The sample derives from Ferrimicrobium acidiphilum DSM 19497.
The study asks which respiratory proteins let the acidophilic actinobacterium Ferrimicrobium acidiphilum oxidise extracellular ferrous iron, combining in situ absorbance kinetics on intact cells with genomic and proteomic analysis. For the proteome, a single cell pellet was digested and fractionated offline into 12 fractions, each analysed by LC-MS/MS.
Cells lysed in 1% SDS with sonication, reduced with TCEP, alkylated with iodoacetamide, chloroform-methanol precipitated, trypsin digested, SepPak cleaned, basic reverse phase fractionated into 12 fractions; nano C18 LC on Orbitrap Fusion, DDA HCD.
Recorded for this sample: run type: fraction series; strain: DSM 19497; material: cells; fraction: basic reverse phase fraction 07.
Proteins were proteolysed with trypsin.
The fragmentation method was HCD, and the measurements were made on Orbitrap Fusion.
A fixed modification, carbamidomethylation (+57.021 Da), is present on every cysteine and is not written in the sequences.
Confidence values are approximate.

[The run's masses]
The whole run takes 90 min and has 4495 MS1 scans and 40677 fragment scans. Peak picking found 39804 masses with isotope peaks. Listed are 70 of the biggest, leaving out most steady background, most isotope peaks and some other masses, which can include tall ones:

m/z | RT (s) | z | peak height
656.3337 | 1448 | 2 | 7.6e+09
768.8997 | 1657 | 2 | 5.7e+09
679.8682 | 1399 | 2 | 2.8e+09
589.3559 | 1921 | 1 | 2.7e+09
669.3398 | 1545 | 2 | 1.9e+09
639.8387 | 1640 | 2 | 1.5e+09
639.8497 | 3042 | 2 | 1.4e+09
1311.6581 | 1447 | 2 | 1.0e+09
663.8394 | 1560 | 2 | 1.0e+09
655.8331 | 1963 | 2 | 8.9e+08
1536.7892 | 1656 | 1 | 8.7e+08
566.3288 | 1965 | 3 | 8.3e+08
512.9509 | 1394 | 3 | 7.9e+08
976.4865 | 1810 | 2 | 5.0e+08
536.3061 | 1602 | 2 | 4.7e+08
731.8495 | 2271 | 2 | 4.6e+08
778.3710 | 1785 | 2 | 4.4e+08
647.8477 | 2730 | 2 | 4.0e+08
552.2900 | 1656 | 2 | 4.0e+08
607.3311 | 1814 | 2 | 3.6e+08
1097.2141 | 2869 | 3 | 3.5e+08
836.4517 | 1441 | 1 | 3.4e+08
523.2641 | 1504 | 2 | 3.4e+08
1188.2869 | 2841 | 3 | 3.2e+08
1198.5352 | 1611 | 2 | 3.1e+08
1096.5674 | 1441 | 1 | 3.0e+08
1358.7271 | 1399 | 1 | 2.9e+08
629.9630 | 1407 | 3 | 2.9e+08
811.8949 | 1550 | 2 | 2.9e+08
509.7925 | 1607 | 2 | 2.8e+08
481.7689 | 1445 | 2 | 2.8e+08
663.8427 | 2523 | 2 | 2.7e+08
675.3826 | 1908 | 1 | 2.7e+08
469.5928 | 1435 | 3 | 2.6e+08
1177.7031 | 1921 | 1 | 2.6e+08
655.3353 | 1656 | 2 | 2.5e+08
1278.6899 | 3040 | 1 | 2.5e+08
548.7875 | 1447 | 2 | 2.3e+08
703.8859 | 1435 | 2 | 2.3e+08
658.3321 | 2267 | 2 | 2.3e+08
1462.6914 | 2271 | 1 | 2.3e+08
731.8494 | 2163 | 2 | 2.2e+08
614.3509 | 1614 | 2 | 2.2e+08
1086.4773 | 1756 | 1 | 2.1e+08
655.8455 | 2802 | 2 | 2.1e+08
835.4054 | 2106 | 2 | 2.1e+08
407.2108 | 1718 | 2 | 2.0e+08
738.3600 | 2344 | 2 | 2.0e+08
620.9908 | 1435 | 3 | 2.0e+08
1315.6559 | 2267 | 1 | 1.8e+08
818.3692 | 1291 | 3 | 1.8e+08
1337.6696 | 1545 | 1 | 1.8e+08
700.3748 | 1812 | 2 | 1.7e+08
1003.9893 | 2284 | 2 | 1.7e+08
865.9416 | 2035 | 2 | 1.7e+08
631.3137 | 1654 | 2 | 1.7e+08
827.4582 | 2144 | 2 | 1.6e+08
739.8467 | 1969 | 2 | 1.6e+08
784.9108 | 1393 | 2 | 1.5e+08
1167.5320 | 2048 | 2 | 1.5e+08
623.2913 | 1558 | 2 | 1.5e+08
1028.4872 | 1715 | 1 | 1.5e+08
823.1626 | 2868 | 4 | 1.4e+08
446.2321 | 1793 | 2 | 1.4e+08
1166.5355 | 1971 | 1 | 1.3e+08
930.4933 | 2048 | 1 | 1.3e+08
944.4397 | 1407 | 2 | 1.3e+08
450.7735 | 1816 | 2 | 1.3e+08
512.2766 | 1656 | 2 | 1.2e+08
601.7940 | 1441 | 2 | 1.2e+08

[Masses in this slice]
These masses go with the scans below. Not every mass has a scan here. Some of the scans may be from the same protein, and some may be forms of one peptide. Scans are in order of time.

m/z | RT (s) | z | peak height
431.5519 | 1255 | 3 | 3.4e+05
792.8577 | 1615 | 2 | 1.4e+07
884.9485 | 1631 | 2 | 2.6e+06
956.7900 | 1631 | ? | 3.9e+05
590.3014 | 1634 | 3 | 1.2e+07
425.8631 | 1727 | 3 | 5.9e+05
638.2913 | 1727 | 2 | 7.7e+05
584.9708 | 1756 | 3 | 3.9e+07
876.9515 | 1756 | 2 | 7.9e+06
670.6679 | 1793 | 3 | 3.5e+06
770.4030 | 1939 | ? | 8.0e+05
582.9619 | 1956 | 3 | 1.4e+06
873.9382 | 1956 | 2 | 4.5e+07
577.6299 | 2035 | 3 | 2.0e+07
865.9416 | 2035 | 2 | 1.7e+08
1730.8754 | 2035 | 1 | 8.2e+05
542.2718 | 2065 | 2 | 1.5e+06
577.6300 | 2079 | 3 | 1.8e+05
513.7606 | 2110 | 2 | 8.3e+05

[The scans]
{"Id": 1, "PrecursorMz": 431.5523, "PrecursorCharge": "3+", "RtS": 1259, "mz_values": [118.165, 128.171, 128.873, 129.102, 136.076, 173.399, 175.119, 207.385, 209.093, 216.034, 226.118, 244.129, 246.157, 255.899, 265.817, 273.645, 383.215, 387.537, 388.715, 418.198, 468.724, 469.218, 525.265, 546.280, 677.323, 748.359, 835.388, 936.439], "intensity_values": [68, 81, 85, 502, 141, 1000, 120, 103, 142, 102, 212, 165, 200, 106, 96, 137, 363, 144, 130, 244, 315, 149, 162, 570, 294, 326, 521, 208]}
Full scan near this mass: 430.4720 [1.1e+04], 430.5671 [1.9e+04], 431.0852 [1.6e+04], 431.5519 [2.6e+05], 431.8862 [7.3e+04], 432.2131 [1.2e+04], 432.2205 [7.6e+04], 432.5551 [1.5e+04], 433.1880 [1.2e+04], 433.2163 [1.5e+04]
Plausible peptides: {"DKLTSAMYHAR": "high, 99%"}
Ion assignments: y1 175.119; y2 246.157; y3 383.215; y4 546.280; y4++ 273.645; y5 677.323; y6 748.359; y7 835.388; y7++ 418.198; y8 936.439; y8++ 468.724; y9++ 525.265; b2 244.129; b2-H2O 226.118; immonium Y 136.076

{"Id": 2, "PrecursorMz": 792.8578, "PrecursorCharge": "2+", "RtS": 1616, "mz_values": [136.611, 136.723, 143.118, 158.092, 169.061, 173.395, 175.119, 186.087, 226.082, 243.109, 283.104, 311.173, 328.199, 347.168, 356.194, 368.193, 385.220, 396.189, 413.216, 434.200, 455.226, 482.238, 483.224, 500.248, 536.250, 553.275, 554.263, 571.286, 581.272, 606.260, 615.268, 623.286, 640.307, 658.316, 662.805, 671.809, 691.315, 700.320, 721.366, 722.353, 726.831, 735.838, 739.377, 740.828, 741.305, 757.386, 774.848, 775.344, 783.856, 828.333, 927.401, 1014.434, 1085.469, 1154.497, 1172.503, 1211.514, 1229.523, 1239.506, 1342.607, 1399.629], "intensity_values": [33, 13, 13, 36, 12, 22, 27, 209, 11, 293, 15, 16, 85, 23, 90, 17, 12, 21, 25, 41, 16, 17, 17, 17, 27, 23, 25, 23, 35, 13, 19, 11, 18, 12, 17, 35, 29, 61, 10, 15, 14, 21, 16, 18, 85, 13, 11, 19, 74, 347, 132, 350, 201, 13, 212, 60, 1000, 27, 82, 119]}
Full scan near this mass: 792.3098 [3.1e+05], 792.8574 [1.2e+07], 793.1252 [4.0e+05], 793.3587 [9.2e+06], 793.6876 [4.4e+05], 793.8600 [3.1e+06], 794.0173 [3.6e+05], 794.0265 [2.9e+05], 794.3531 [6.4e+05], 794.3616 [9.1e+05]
Plausible peptides: {"NAGIGSASVSCFSGDR": "high, 99%"}
Ion assignments: y1 175.119; y3 347.168; y4 434.200; y5 581.272; y6 741.305; y7 828.333; y8 927.401; y9 1014.434; y10 1085.469; y11 1172.503; y12 1229.523; y12++ 615.268; y13 1342.607; y13++ 671.809; y14 1399.629; y14++ 700.320; y15++ 735.838; b2 186.087; b3 243.109; b4 356.194; b5 413.216; b6 500.248; b7 571.286; b8 658.316; b9 757.386; y11-H2O 1154.497; y12-H2O 1211.514; y12-H2O++ 606.260; y13-H2O++ 662.805; y14-H2O++ 691.315; y15-H2O++ 726.831; b2-NH3 169.061; b3-NH3 226.082; b5-NH3 396.189; b6-H2O 482.238; b6-NH3 483.224; b7-H2O 553.275; b7-NH3 554.263; b8-H2O 640.307; b9-H2O 739.377; a2 158.092; a4 328.199; a5 385.220; precursor-H2O++ 783.856

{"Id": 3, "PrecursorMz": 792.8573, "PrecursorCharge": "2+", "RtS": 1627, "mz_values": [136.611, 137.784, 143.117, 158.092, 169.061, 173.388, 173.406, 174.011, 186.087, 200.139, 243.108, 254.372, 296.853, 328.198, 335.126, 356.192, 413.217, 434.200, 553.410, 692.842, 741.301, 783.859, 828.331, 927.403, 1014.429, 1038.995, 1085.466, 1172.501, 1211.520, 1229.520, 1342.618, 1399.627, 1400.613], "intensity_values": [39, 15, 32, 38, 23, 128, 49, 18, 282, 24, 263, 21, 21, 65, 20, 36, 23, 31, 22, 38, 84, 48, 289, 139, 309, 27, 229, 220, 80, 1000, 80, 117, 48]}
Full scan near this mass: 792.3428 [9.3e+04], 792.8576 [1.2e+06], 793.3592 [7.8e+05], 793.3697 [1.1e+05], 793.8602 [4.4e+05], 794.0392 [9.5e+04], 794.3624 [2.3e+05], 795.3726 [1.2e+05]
The same precursor as scan 2 and at about the same time. Recurring here: that scan's y7, y8, y9, y10, y11, y12, y13 and y14.
Plausible peptides: {"NAGIGSASVSCFSGDR": "high, 99%"}
Ion assignments: y4 434.200; y6 741.301; y7 828.331; y8 927.403; y9 1014.429; y10 1085.466; y11 1172.501; y12 1229.520; y13 1342.618; y14 1399.627; b2 186.087; b3 243.108; b4 356.192; b5 413.217; y12-H2O 1211.520; b2-NH3 169.061; a2 158.092; a4 328.198; precursor-H2O++ 783.859

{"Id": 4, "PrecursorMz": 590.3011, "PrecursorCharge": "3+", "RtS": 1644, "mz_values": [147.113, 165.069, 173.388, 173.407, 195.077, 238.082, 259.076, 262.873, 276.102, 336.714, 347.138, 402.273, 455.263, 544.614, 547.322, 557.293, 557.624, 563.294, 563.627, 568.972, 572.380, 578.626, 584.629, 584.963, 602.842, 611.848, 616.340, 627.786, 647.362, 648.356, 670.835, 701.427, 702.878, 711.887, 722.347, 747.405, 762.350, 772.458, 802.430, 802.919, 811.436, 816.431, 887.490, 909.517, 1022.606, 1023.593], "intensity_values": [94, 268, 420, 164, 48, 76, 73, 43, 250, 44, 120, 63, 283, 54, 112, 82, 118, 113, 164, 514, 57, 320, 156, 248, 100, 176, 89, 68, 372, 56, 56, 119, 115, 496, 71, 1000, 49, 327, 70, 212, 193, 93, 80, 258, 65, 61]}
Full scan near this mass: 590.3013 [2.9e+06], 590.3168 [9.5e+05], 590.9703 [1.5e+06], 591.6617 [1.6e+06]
Plausible peptides: {"M(+15.99)QAEAEALHAEGIVGVK": "high, 99%"}
Ion assignments: y1 147.113; y4 402.273; y6 572.380; y7 701.427; y8 772.458; y9 909.517; y9++ 455.263; y10 1022.606; y11++ 547.322; y12++ 611.848; y13++ 647.362; y14++ 711.887; y15++ 747.405; y16++ 811.436; b2 276.102; b3 347.138; b12++ 627.786; y12-H2O++ 602.842; y14-H2O++ 702.878; y16-H2O++ 802.430; y16-NH3++ 802.919; b2-NH3 259.076; precursor-CH4SO+++ 568.972; precursor-NH3+++ 584.629; precursor-NH3+++ isotope 584.963

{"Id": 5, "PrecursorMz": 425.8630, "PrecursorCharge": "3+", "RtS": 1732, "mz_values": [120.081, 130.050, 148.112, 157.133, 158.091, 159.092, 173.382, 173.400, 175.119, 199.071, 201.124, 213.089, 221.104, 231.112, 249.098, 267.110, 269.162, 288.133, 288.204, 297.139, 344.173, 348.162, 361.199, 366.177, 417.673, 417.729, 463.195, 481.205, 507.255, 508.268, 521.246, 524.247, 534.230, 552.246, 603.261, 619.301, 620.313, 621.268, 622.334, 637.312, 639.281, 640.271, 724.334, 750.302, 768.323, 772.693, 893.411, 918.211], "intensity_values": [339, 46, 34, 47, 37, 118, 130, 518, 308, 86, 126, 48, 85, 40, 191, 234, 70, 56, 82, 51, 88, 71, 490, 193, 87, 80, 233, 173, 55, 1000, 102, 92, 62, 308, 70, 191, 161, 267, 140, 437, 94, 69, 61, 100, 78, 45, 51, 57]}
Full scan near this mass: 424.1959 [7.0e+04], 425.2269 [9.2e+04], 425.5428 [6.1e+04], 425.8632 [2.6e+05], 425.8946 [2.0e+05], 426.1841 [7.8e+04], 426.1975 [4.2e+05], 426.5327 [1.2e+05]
Plausible peptides: {"EHVDASEFWR": "high, 99%"}
Ion assignments: y1 175.119; y2 361.199; y3 508.268; y4 637.312; y5 724.334; b2 267.110; b3 366.177; b4 481.205; b5 552.246; b6 639.281; b7 768.323; y1-NH3 158.091; y2-NH3 344.173; y4-H2O 619.301; b2-H2O 249.098; b3-H2O 348.162; b4-H2O 463.195; b5-H2O 534.230; b6-H2O 621.268; b7-H2O 750.302; a5 524.247; immonium F 120.081; immonium W 159.092

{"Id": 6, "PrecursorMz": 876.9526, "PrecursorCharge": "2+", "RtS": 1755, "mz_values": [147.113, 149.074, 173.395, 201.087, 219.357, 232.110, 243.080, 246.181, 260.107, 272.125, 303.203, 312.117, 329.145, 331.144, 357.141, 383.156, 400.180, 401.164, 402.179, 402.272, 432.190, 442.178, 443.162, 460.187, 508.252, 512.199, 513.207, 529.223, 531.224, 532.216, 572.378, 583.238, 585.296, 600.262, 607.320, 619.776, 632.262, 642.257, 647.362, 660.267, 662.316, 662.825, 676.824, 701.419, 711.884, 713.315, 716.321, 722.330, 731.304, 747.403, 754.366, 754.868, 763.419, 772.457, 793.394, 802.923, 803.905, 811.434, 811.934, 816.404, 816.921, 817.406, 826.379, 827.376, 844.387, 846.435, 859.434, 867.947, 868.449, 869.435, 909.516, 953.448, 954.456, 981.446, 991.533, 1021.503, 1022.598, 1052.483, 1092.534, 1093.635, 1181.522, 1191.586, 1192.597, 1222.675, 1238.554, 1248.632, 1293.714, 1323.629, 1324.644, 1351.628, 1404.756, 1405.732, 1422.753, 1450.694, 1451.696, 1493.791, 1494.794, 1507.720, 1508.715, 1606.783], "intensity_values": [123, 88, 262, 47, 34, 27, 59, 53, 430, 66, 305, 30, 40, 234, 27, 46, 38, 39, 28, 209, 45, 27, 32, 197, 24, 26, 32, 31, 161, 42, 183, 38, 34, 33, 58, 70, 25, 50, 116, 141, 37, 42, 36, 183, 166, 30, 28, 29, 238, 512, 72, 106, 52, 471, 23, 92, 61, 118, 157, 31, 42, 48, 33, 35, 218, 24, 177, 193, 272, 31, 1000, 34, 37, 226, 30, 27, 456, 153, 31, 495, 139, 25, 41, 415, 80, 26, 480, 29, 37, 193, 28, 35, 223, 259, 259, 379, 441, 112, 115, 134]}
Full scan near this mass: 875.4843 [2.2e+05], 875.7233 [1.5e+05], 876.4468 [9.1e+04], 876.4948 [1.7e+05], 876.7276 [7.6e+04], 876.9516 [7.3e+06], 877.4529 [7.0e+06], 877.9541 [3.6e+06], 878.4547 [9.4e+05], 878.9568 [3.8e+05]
Against scan 4, this peptide measures about 15.99 Da lighter. The peaks in common include scan 4's y7, y8, y9, y10, y13++, y14++, y15++ and y16++. Moved by the same mass, divided by the ion's charge: scan 4's b2 to 260.107, b3 to 331.144, b12++ to 619.776.
Plausible peptides: {"MQAEAEALHAEGIVGVK": "high, 99%"}
Ion assignments: y1 147.113; y2 246.181; y3 303.203; y4 402.272; y6 572.378; y7 701.419; y8 772.457; y9 909.516; y10 1022.598; y11 1093.635; y12 1222.675; y13 1293.714; y13++ 647.362; y14 1422.753; y14++ 711.884; y15 1493.791; y15++ 747.403; y16++ 811.434; b2 260.107; b3 331.144; b4 460.187; b5 531.224; b6 660.267; b7 731.304; b8 844.387; b9 981.446; b10 1052.483; b11 1181.522; b12 1238.554; b12++ 619.776; b13 1351.628; b14 1450.694; b15 1507.720; b15++ 754.366; b16 1606.783; b16++ 803.905; y14-H2O 1404.756; y14-NH3 1405.732; y16-NH3++ 802.923; b2-NH3 243.080; b4-H2O 442.178; b4-NH3 443.162; b5-H2O 513.207; b6-H2O 642.257; b8-H2O 826.379; a2 232.110; a4 432.190; a9 953.448; a13 1323.629; precursor-H2O++ 867.947; int(AE) 201.087; int(AEA) 272.125; int(QAE) 329.145; int(QAEA) 400.180; int(AEAE) 401.164; b15++ isotope 754.868; y16++ isotope 811.934; b8-H2O isotope 827.376; precursor-H2O++ isotope 868.449; a9 isotope 954.456; b14 isotope 1451.696; y15 isotope 1494.794; b15 isotope 1508.715

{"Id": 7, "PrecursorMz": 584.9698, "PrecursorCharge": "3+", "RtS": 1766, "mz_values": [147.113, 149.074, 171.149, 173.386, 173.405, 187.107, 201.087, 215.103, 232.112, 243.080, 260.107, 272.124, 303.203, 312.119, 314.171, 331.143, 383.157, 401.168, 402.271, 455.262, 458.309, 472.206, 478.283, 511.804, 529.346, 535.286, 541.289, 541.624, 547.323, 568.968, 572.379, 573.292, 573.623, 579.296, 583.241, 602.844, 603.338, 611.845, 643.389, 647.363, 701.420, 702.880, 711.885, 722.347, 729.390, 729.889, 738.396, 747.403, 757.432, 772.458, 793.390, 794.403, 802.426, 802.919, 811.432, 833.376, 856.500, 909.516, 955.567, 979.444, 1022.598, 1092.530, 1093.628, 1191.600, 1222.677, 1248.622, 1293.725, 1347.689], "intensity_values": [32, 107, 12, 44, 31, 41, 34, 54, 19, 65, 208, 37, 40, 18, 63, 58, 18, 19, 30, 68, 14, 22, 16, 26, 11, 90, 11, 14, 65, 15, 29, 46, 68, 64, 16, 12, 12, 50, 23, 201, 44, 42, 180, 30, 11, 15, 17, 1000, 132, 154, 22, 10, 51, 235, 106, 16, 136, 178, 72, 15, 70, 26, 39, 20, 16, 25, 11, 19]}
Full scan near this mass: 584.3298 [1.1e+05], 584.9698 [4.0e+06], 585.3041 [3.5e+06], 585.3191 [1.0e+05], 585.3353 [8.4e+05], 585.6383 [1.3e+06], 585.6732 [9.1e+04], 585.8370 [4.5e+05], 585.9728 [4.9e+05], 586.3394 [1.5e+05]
Same neutral mass as scan 6, at another charge and at about the same time. Shared peaks include scan 6's y10, y11, y12, y13, y13++, y14++, y15++ and y16++.
Plausible peptides: {"MQAEAEALHAEGIVGVK": "high, 99%"}
Ion assignments: y1 147.113; y3 303.203; y4 402.271; y6 572.379; y7 701.420; y8 772.458; y9 909.516; y9++ 455.262; y10 1022.598; y10++ 511.804; y11 1093.628; y11++ 547.323; y12 1222.677; y12++ 611.845; y13 1293.725; y13++ 647.363; y14++ 711.885; y15++ 747.403; y16++ 811.432; y16+++ 541.289; b2 260.107; b3 331.143; y12-H2O++ 602.844; y14-H2O++ 702.880; y15-H2O++ 738.396; y16-H2O++ 802.426; y16-NH3++ 802.919; b2-NH3 243.080; a2 232.112; precursor-NH3+++ 579.296; int(AE) 201.087; int(AEA) 272.124; int(EAL) 314.171; int(AEAE) 401.168; y16+++ isotope 541.624

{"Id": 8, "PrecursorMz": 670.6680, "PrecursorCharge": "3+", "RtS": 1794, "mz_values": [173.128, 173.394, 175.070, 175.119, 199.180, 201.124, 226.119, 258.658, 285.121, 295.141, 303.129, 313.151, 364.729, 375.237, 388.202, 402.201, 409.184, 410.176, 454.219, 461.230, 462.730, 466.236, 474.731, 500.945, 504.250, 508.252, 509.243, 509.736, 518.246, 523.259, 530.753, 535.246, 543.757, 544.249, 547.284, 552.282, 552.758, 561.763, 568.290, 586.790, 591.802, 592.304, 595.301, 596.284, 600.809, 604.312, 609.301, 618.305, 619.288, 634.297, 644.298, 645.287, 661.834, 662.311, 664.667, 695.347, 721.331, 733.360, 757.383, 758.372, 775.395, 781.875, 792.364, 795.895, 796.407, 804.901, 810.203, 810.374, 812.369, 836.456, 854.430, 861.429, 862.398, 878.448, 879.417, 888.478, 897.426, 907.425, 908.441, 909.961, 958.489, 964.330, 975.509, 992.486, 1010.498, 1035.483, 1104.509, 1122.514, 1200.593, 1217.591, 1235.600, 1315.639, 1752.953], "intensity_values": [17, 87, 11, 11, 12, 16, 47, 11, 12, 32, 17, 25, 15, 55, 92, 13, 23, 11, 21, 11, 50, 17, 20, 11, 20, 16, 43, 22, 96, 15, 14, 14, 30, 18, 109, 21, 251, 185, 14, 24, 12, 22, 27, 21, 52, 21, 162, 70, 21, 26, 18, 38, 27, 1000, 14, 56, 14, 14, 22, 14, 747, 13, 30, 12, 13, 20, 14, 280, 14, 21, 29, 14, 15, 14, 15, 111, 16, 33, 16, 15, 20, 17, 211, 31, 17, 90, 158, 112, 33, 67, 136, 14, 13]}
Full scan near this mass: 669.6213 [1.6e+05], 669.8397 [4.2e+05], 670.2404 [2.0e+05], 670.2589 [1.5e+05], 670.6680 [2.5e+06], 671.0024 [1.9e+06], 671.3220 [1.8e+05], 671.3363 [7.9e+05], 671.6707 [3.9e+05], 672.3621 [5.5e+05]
Plausible peptides: {"SSQVGHVDPQSLIN(+0.98)GDSLR": "high, 99%"}
Ion assignments: y1 175.119; y3 375.237; y5 547.284; y6 662.311; y7 775.395; y7++ 388.202; y8 888.478; y9 975.509; y10++ 552.282; y11++ 600.809; y12 1315.639; y15++ 804.901; y16++ 854.430; b2 175.070; b3 303.129; b4 402.201; b6 596.284; b7 695.347; b8 810.374; b9 907.425; b9++ 454.219; b10 1035.483; b10++ 518.246; b11 1122.514; b11++ 561.763; b12 1235.600; b12++ 618.305; y6-H2O 644.298; y6-NH3 645.287; y7-H2O 757.383; y7-NH3 758.372; y9-NH3 958.489; y11-H2O++ 591.802; y11-NH3++ 592.304; y15-H2O++ 795.895; y17-NH3++ 909.961; b3-H2O 285.121; b8-H2O 792.364; b10-H2O++ 509.243; b10-NH3++ 509.736; b11-H2O 1104.509; b11-H2O++ 552.758; b12-H2O 1217.591; b12-H2O++ 609.301; precursor-H2O+++ 664.667; int(SL-CO) 173.128; int(SL) 201.124; int(PQ) 226.119; int(PQS-H2O) 295.141; int(PQS) 313.151; int(GHVD) 409.184

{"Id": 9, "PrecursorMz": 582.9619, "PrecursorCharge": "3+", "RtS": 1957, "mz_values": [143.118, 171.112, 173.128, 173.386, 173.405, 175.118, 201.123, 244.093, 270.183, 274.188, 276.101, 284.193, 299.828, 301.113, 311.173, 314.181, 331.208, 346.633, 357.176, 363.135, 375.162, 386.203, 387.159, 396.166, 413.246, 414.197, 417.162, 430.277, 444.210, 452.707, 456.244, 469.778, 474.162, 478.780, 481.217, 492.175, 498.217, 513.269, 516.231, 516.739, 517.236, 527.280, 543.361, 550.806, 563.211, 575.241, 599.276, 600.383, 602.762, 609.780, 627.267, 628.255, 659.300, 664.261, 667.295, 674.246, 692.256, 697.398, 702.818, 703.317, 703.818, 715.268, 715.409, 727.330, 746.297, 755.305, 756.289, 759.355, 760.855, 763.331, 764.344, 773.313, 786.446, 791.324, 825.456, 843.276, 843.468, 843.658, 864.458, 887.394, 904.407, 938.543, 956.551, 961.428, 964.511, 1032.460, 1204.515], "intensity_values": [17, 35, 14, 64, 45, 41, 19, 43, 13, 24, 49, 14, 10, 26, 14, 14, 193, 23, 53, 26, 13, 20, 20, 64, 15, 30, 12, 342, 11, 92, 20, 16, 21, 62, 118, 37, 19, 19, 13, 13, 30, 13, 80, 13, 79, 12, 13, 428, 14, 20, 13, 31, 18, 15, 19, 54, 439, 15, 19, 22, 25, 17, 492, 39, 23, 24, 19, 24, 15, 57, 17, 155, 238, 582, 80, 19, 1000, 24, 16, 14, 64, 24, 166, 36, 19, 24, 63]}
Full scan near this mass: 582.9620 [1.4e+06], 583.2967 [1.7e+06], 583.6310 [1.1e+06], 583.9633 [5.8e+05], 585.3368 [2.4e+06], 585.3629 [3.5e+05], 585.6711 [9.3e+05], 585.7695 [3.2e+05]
Plausible peptides: {"M(+15.99)QSEAEVLGADGIVGVR": "high, 99%"}
Ion assignments: y1 175.118; y2 274.188; y3 331.208; y4 430.277; y5 543.361; y6 600.383; y7 715.409; y8 786.446; y9 843.468; y10 956.551; y10++ 478.780; b2 276.101; b3 363.135; b4 492.175; b5 563.211; b6 692.256; b7 791.324; b8 904.407; b9 961.428; b10 1032.460; b12 1204.515; y3-NH3 314.181; y4-NH3 413.246; y7-H2O 697.398; y9-H2O 825.456; y10-H2O 938.543; y10-H2O++ 469.778; b4-H2O 474.162; b6-CH4SO 628.255; b6-H2O 674.246; b7-CH4SO 727.330; b7-H2O 773.313; a6 664.261; a7 763.331; int(LG-CO) 143.118; int(LG) 171.112; int(GAD) 244.093; int(VLG) 270.183; int(GADG) 301.113; int(LGAD) 357.176; int(SEAE) 417.162

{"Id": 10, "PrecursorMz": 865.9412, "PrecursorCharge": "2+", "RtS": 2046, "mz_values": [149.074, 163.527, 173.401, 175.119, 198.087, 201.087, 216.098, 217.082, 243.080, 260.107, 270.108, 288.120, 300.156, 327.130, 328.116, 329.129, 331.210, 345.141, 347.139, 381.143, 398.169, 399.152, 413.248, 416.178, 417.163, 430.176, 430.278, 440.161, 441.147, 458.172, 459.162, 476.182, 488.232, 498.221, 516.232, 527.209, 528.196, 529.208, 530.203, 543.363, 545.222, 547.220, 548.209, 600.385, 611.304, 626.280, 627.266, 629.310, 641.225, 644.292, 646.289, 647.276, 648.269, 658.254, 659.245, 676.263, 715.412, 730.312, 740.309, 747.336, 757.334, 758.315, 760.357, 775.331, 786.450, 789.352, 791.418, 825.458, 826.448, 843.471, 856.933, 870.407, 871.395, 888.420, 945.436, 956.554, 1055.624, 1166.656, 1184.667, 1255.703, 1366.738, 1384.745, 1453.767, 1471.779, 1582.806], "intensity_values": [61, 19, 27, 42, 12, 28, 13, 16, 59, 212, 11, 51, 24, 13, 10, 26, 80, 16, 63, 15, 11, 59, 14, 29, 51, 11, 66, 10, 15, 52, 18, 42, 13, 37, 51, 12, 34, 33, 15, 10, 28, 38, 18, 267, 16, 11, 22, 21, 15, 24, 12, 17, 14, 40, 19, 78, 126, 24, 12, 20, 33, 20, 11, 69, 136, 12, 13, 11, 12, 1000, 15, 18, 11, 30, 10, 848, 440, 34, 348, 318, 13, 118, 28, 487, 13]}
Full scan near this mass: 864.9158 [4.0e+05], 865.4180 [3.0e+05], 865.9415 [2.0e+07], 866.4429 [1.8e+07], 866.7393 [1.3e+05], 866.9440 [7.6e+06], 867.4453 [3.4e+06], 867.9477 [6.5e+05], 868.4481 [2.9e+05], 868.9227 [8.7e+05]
Relative to scan 9, the neutral mass is about 16.00 Da lighter. The peaks in common include that scan's y3, y4, y5, y6, y7, y8, y9 and y10. Shifted by that mass: that scan's b2 to 260.107, b3 to 347.139, b4 to 476.182, b5 to 547.220, b6 to 676.263.
Plausible peptides: {"MQSEAEVLGADGIVGVR": "high, 99%"}
Ion assignments: y1 175.119; y3 331.210; y4 430.278; y5 543.363; y6 600.385; y7 715.412; y8 786.450; y9 843.471; y10 956.554; y11 1055.624; y12 1184.667; y13 1255.703; y14 1384.745; y15 1471.779; b2 260.107; b3 347.139; b4 476.182; b5 547.220; b6 676.263; b7 775.331; b8 888.420; b9 945.436; y4-NH3 413.248; y9-H2O 825.458; y9-NH3 826.448; y12-H2O 1166.656; y14-H2O 1366.738; y15-H2O 1453.767; y16-NH3 1582.806; y16-H2O++ 791.418; b2-NH3 243.080; b3-H2O 329.129; b4-H2O 458.172; b5-H2O 529.208; b6-H2O 658.254; b8-H2O 870.407; b8-NH3 871.395; a6 648.269; a7 747.336; precursor-H2O++ 856.933; int(QS-H2O) 198.087; int(EA) 201.087; int(QS) 216.098; int(SE) 217.082; int(SEA-H2O) 270.108; int(SEA) 288.120; int(AEV) 300.156; int(QSE-H2O) 327.130; int(QSE) 345.141; int(QSEA) 416.178; int(SEAE) 417.163

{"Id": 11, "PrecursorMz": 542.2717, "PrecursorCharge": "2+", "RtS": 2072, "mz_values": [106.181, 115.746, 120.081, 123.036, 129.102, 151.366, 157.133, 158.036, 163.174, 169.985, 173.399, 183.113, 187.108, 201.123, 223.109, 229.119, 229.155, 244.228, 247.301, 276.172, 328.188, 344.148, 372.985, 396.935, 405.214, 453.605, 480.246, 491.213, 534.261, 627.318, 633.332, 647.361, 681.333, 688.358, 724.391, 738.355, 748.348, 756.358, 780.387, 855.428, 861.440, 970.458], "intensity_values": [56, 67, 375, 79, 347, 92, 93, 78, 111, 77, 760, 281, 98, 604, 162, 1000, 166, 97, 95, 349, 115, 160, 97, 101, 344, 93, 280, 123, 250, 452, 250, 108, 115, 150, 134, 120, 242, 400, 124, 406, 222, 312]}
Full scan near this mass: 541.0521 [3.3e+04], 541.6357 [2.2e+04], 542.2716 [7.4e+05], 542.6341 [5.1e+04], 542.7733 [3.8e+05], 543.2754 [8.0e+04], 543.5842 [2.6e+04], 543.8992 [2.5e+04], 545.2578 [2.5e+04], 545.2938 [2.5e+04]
Plausible peptides: {"LDVEFKEFG": "high, 99%"}
Ion assignments: y2 223.109; y4 480.246; y5 627.318; y6 756.358; y7 855.428; y8 970.458; b2 229.119; b3 328.188; b7 861.440; y6-H2O 738.355; a2 201.123; int(FK) 276.172; int(DVE) 344.148; int(EFK) 405.214; int(DVEF) 491.213; int(EFKE) 534.261; immonium F 120.081

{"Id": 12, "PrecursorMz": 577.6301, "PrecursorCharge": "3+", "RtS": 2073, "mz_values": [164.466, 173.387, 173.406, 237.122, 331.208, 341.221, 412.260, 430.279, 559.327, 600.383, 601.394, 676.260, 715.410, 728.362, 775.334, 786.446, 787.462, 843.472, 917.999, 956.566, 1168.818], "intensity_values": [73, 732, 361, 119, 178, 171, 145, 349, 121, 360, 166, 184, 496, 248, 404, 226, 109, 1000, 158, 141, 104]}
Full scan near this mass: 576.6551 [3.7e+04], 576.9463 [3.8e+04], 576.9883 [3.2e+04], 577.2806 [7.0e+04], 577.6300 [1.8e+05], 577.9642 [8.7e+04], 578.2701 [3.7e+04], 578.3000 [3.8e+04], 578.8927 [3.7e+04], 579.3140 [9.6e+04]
Same neutral mass as scan 10, at another charge and at about the same time. Recurring here: that scan's b7, y3, y4, y6, y7, y8, y9 and y10.
Plausible peptides: {"MQSEAEVLGADGIVGVR": "high, 99%"}
Ion assignments: y3 331.208; y4 430.279; y6 600.383; y7 715.410; y8 786.446; y9 843.472; y10 956.566; b6 676.260; b7 775.334; int(VLGA) 341.221

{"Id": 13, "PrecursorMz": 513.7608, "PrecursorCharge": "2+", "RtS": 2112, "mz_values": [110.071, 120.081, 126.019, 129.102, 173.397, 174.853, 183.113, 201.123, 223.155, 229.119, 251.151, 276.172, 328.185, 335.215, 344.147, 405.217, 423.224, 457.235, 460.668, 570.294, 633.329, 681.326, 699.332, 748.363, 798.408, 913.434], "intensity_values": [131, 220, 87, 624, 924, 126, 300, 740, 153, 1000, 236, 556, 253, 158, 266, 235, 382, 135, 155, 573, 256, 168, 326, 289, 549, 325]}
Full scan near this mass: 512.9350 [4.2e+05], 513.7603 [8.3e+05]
Against scan 11, this peptide measures about 57.02 Da lighter. The peaks in common include that scan's b2 and b3. Shifted by that mass: scan 11's y4 to 423.224 (y3 here), y5 to 570.294 (y4 here), y6 to 699.332 (y5 here), y7 to 798.408 (y6 here), y8 to 913.434 (y7 here).
Plausible peptides: {"LDVEFKEF": "high, 99%"}
Ion assignments: y3 423.224; y4 570.294; y5 699.332; y6 798.408; y7 913.434; b2 229.119; b3 328.185; b4 457.235; y3-H2O 405.217; y5-H2O 681.326; a2 201.123; int(FK) 276.172; int(DVE) 344.147; immonium F 120.081

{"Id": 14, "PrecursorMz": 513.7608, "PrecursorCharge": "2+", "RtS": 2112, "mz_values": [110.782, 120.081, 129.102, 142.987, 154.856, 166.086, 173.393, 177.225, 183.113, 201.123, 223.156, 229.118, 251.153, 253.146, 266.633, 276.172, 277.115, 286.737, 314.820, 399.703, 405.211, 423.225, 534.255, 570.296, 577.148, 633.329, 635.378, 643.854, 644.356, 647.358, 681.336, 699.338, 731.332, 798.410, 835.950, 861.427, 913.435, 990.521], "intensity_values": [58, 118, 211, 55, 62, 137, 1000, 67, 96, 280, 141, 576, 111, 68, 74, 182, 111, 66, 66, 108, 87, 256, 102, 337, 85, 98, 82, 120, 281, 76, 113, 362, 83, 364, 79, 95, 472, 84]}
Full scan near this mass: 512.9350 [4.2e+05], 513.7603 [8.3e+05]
Same precursor as scan 13 and at about the same time. The peaks in common include scan 13's b2, y3, y4, y5, y6 and y7.
Plausible peptides: {"LDVEFKEF": "high, 99%"}
Ion assignments: y1 166.086; y3 423.225; y4 570.296; y5 699.338; y6 798.410; y6++ 399.703; y7 913.435; b2 229.118; b7 861.427; y2-H2O 277.115; y3-H2O 405.211; y5-H2O 681.336; a2 201.123; int(FK) 276.172; int(EFKE) 534.255; immonium F 120.081

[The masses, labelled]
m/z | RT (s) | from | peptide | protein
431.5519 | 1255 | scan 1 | DKLTSAMYHAR | Heavy metal-binding domain-containing protein (A0A0D8FQK1)
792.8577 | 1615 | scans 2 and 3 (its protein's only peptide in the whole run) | NAGIGSASVSCFSGDR | Outer membrane protein assembly factor BamB (A0A0D8FPZ5) (rests on one peptide)
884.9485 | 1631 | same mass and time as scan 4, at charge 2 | M(+15.99)QAEAEALHAEGIVGVK | Heavy metal-binding domain-containing protein (A0A0D8FQK1)
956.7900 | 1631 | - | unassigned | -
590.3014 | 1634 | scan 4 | M(+15.99)QAEAEALHAEGIVGVK | Heavy metal-binding domain-containing protein (A0A0D8FQK1)
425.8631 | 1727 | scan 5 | EHVDASEFWR | acsA3
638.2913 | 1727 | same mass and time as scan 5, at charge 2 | EHVDASEFWR | acsA3
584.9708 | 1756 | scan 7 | MQAEAEALHAEGIVGVK | Heavy metal-binding domain-containing protein (A0A0D8FQK1)
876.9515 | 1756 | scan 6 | MQAEAEALHAEGIVGVK | Heavy metal-binding domain-containing protein (A0A0D8FQK1)
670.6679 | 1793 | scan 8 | SSQVGHVDPQSLIN(+0.98)GDSLR | acsA3
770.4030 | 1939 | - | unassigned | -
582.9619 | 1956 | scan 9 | M(+15.99)QSEAEVLGADGIVGVR | Heavy metal-binding domain-containing protein (A0A0D8FQK1)
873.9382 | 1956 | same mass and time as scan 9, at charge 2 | M(+15.99)QSEAEVLGADGIVGVR | Heavy metal-binding domain-containing protein (A0A0D8FQK1)
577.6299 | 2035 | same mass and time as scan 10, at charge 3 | MQSEAEVLGADGIVGVR | Heavy metal-binding domain-containing protein (A0A0D8FQK1)
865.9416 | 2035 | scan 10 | MQSEAEVLGADGIVGVR | Heavy metal-binding domain-containing protein (A0A0D8FQK1)
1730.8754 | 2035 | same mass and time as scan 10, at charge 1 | MQSEAEVLGADGIVGVR | Heavy metal-binding domain-containing protein (A0A0D8FQK1)
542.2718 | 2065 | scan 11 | LDVEFKEFG | Heavy metal-binding domain-containing protein (A0A0D8FQK1)
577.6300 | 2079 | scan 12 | MQSEAEVLGADGIVGVR | Heavy metal-binding domain-containing protein (A0A0D8FQK1)
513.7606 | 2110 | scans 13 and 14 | LDVEFKEF | Heavy metal-binding domain-containing protein (A0A0D8FQK1)

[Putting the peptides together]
- Scans 1, 4, 6, 7, 9, 10, 11, 12, 13 and 14: 5 peptides of Heavy metal-binding domain-containing protein (FEAC_28580, A0A0D8FQK1). These scans cover residues 78-88, 95-120 and 216-232 of its 275 residues.
- Scans 5 and 8: 2 peptides of Acetyl-coenzyme A synthetase (acsA3, A0A0D8FSF9). These scans cover residues 112-121 and 363-381 of its 648 residues.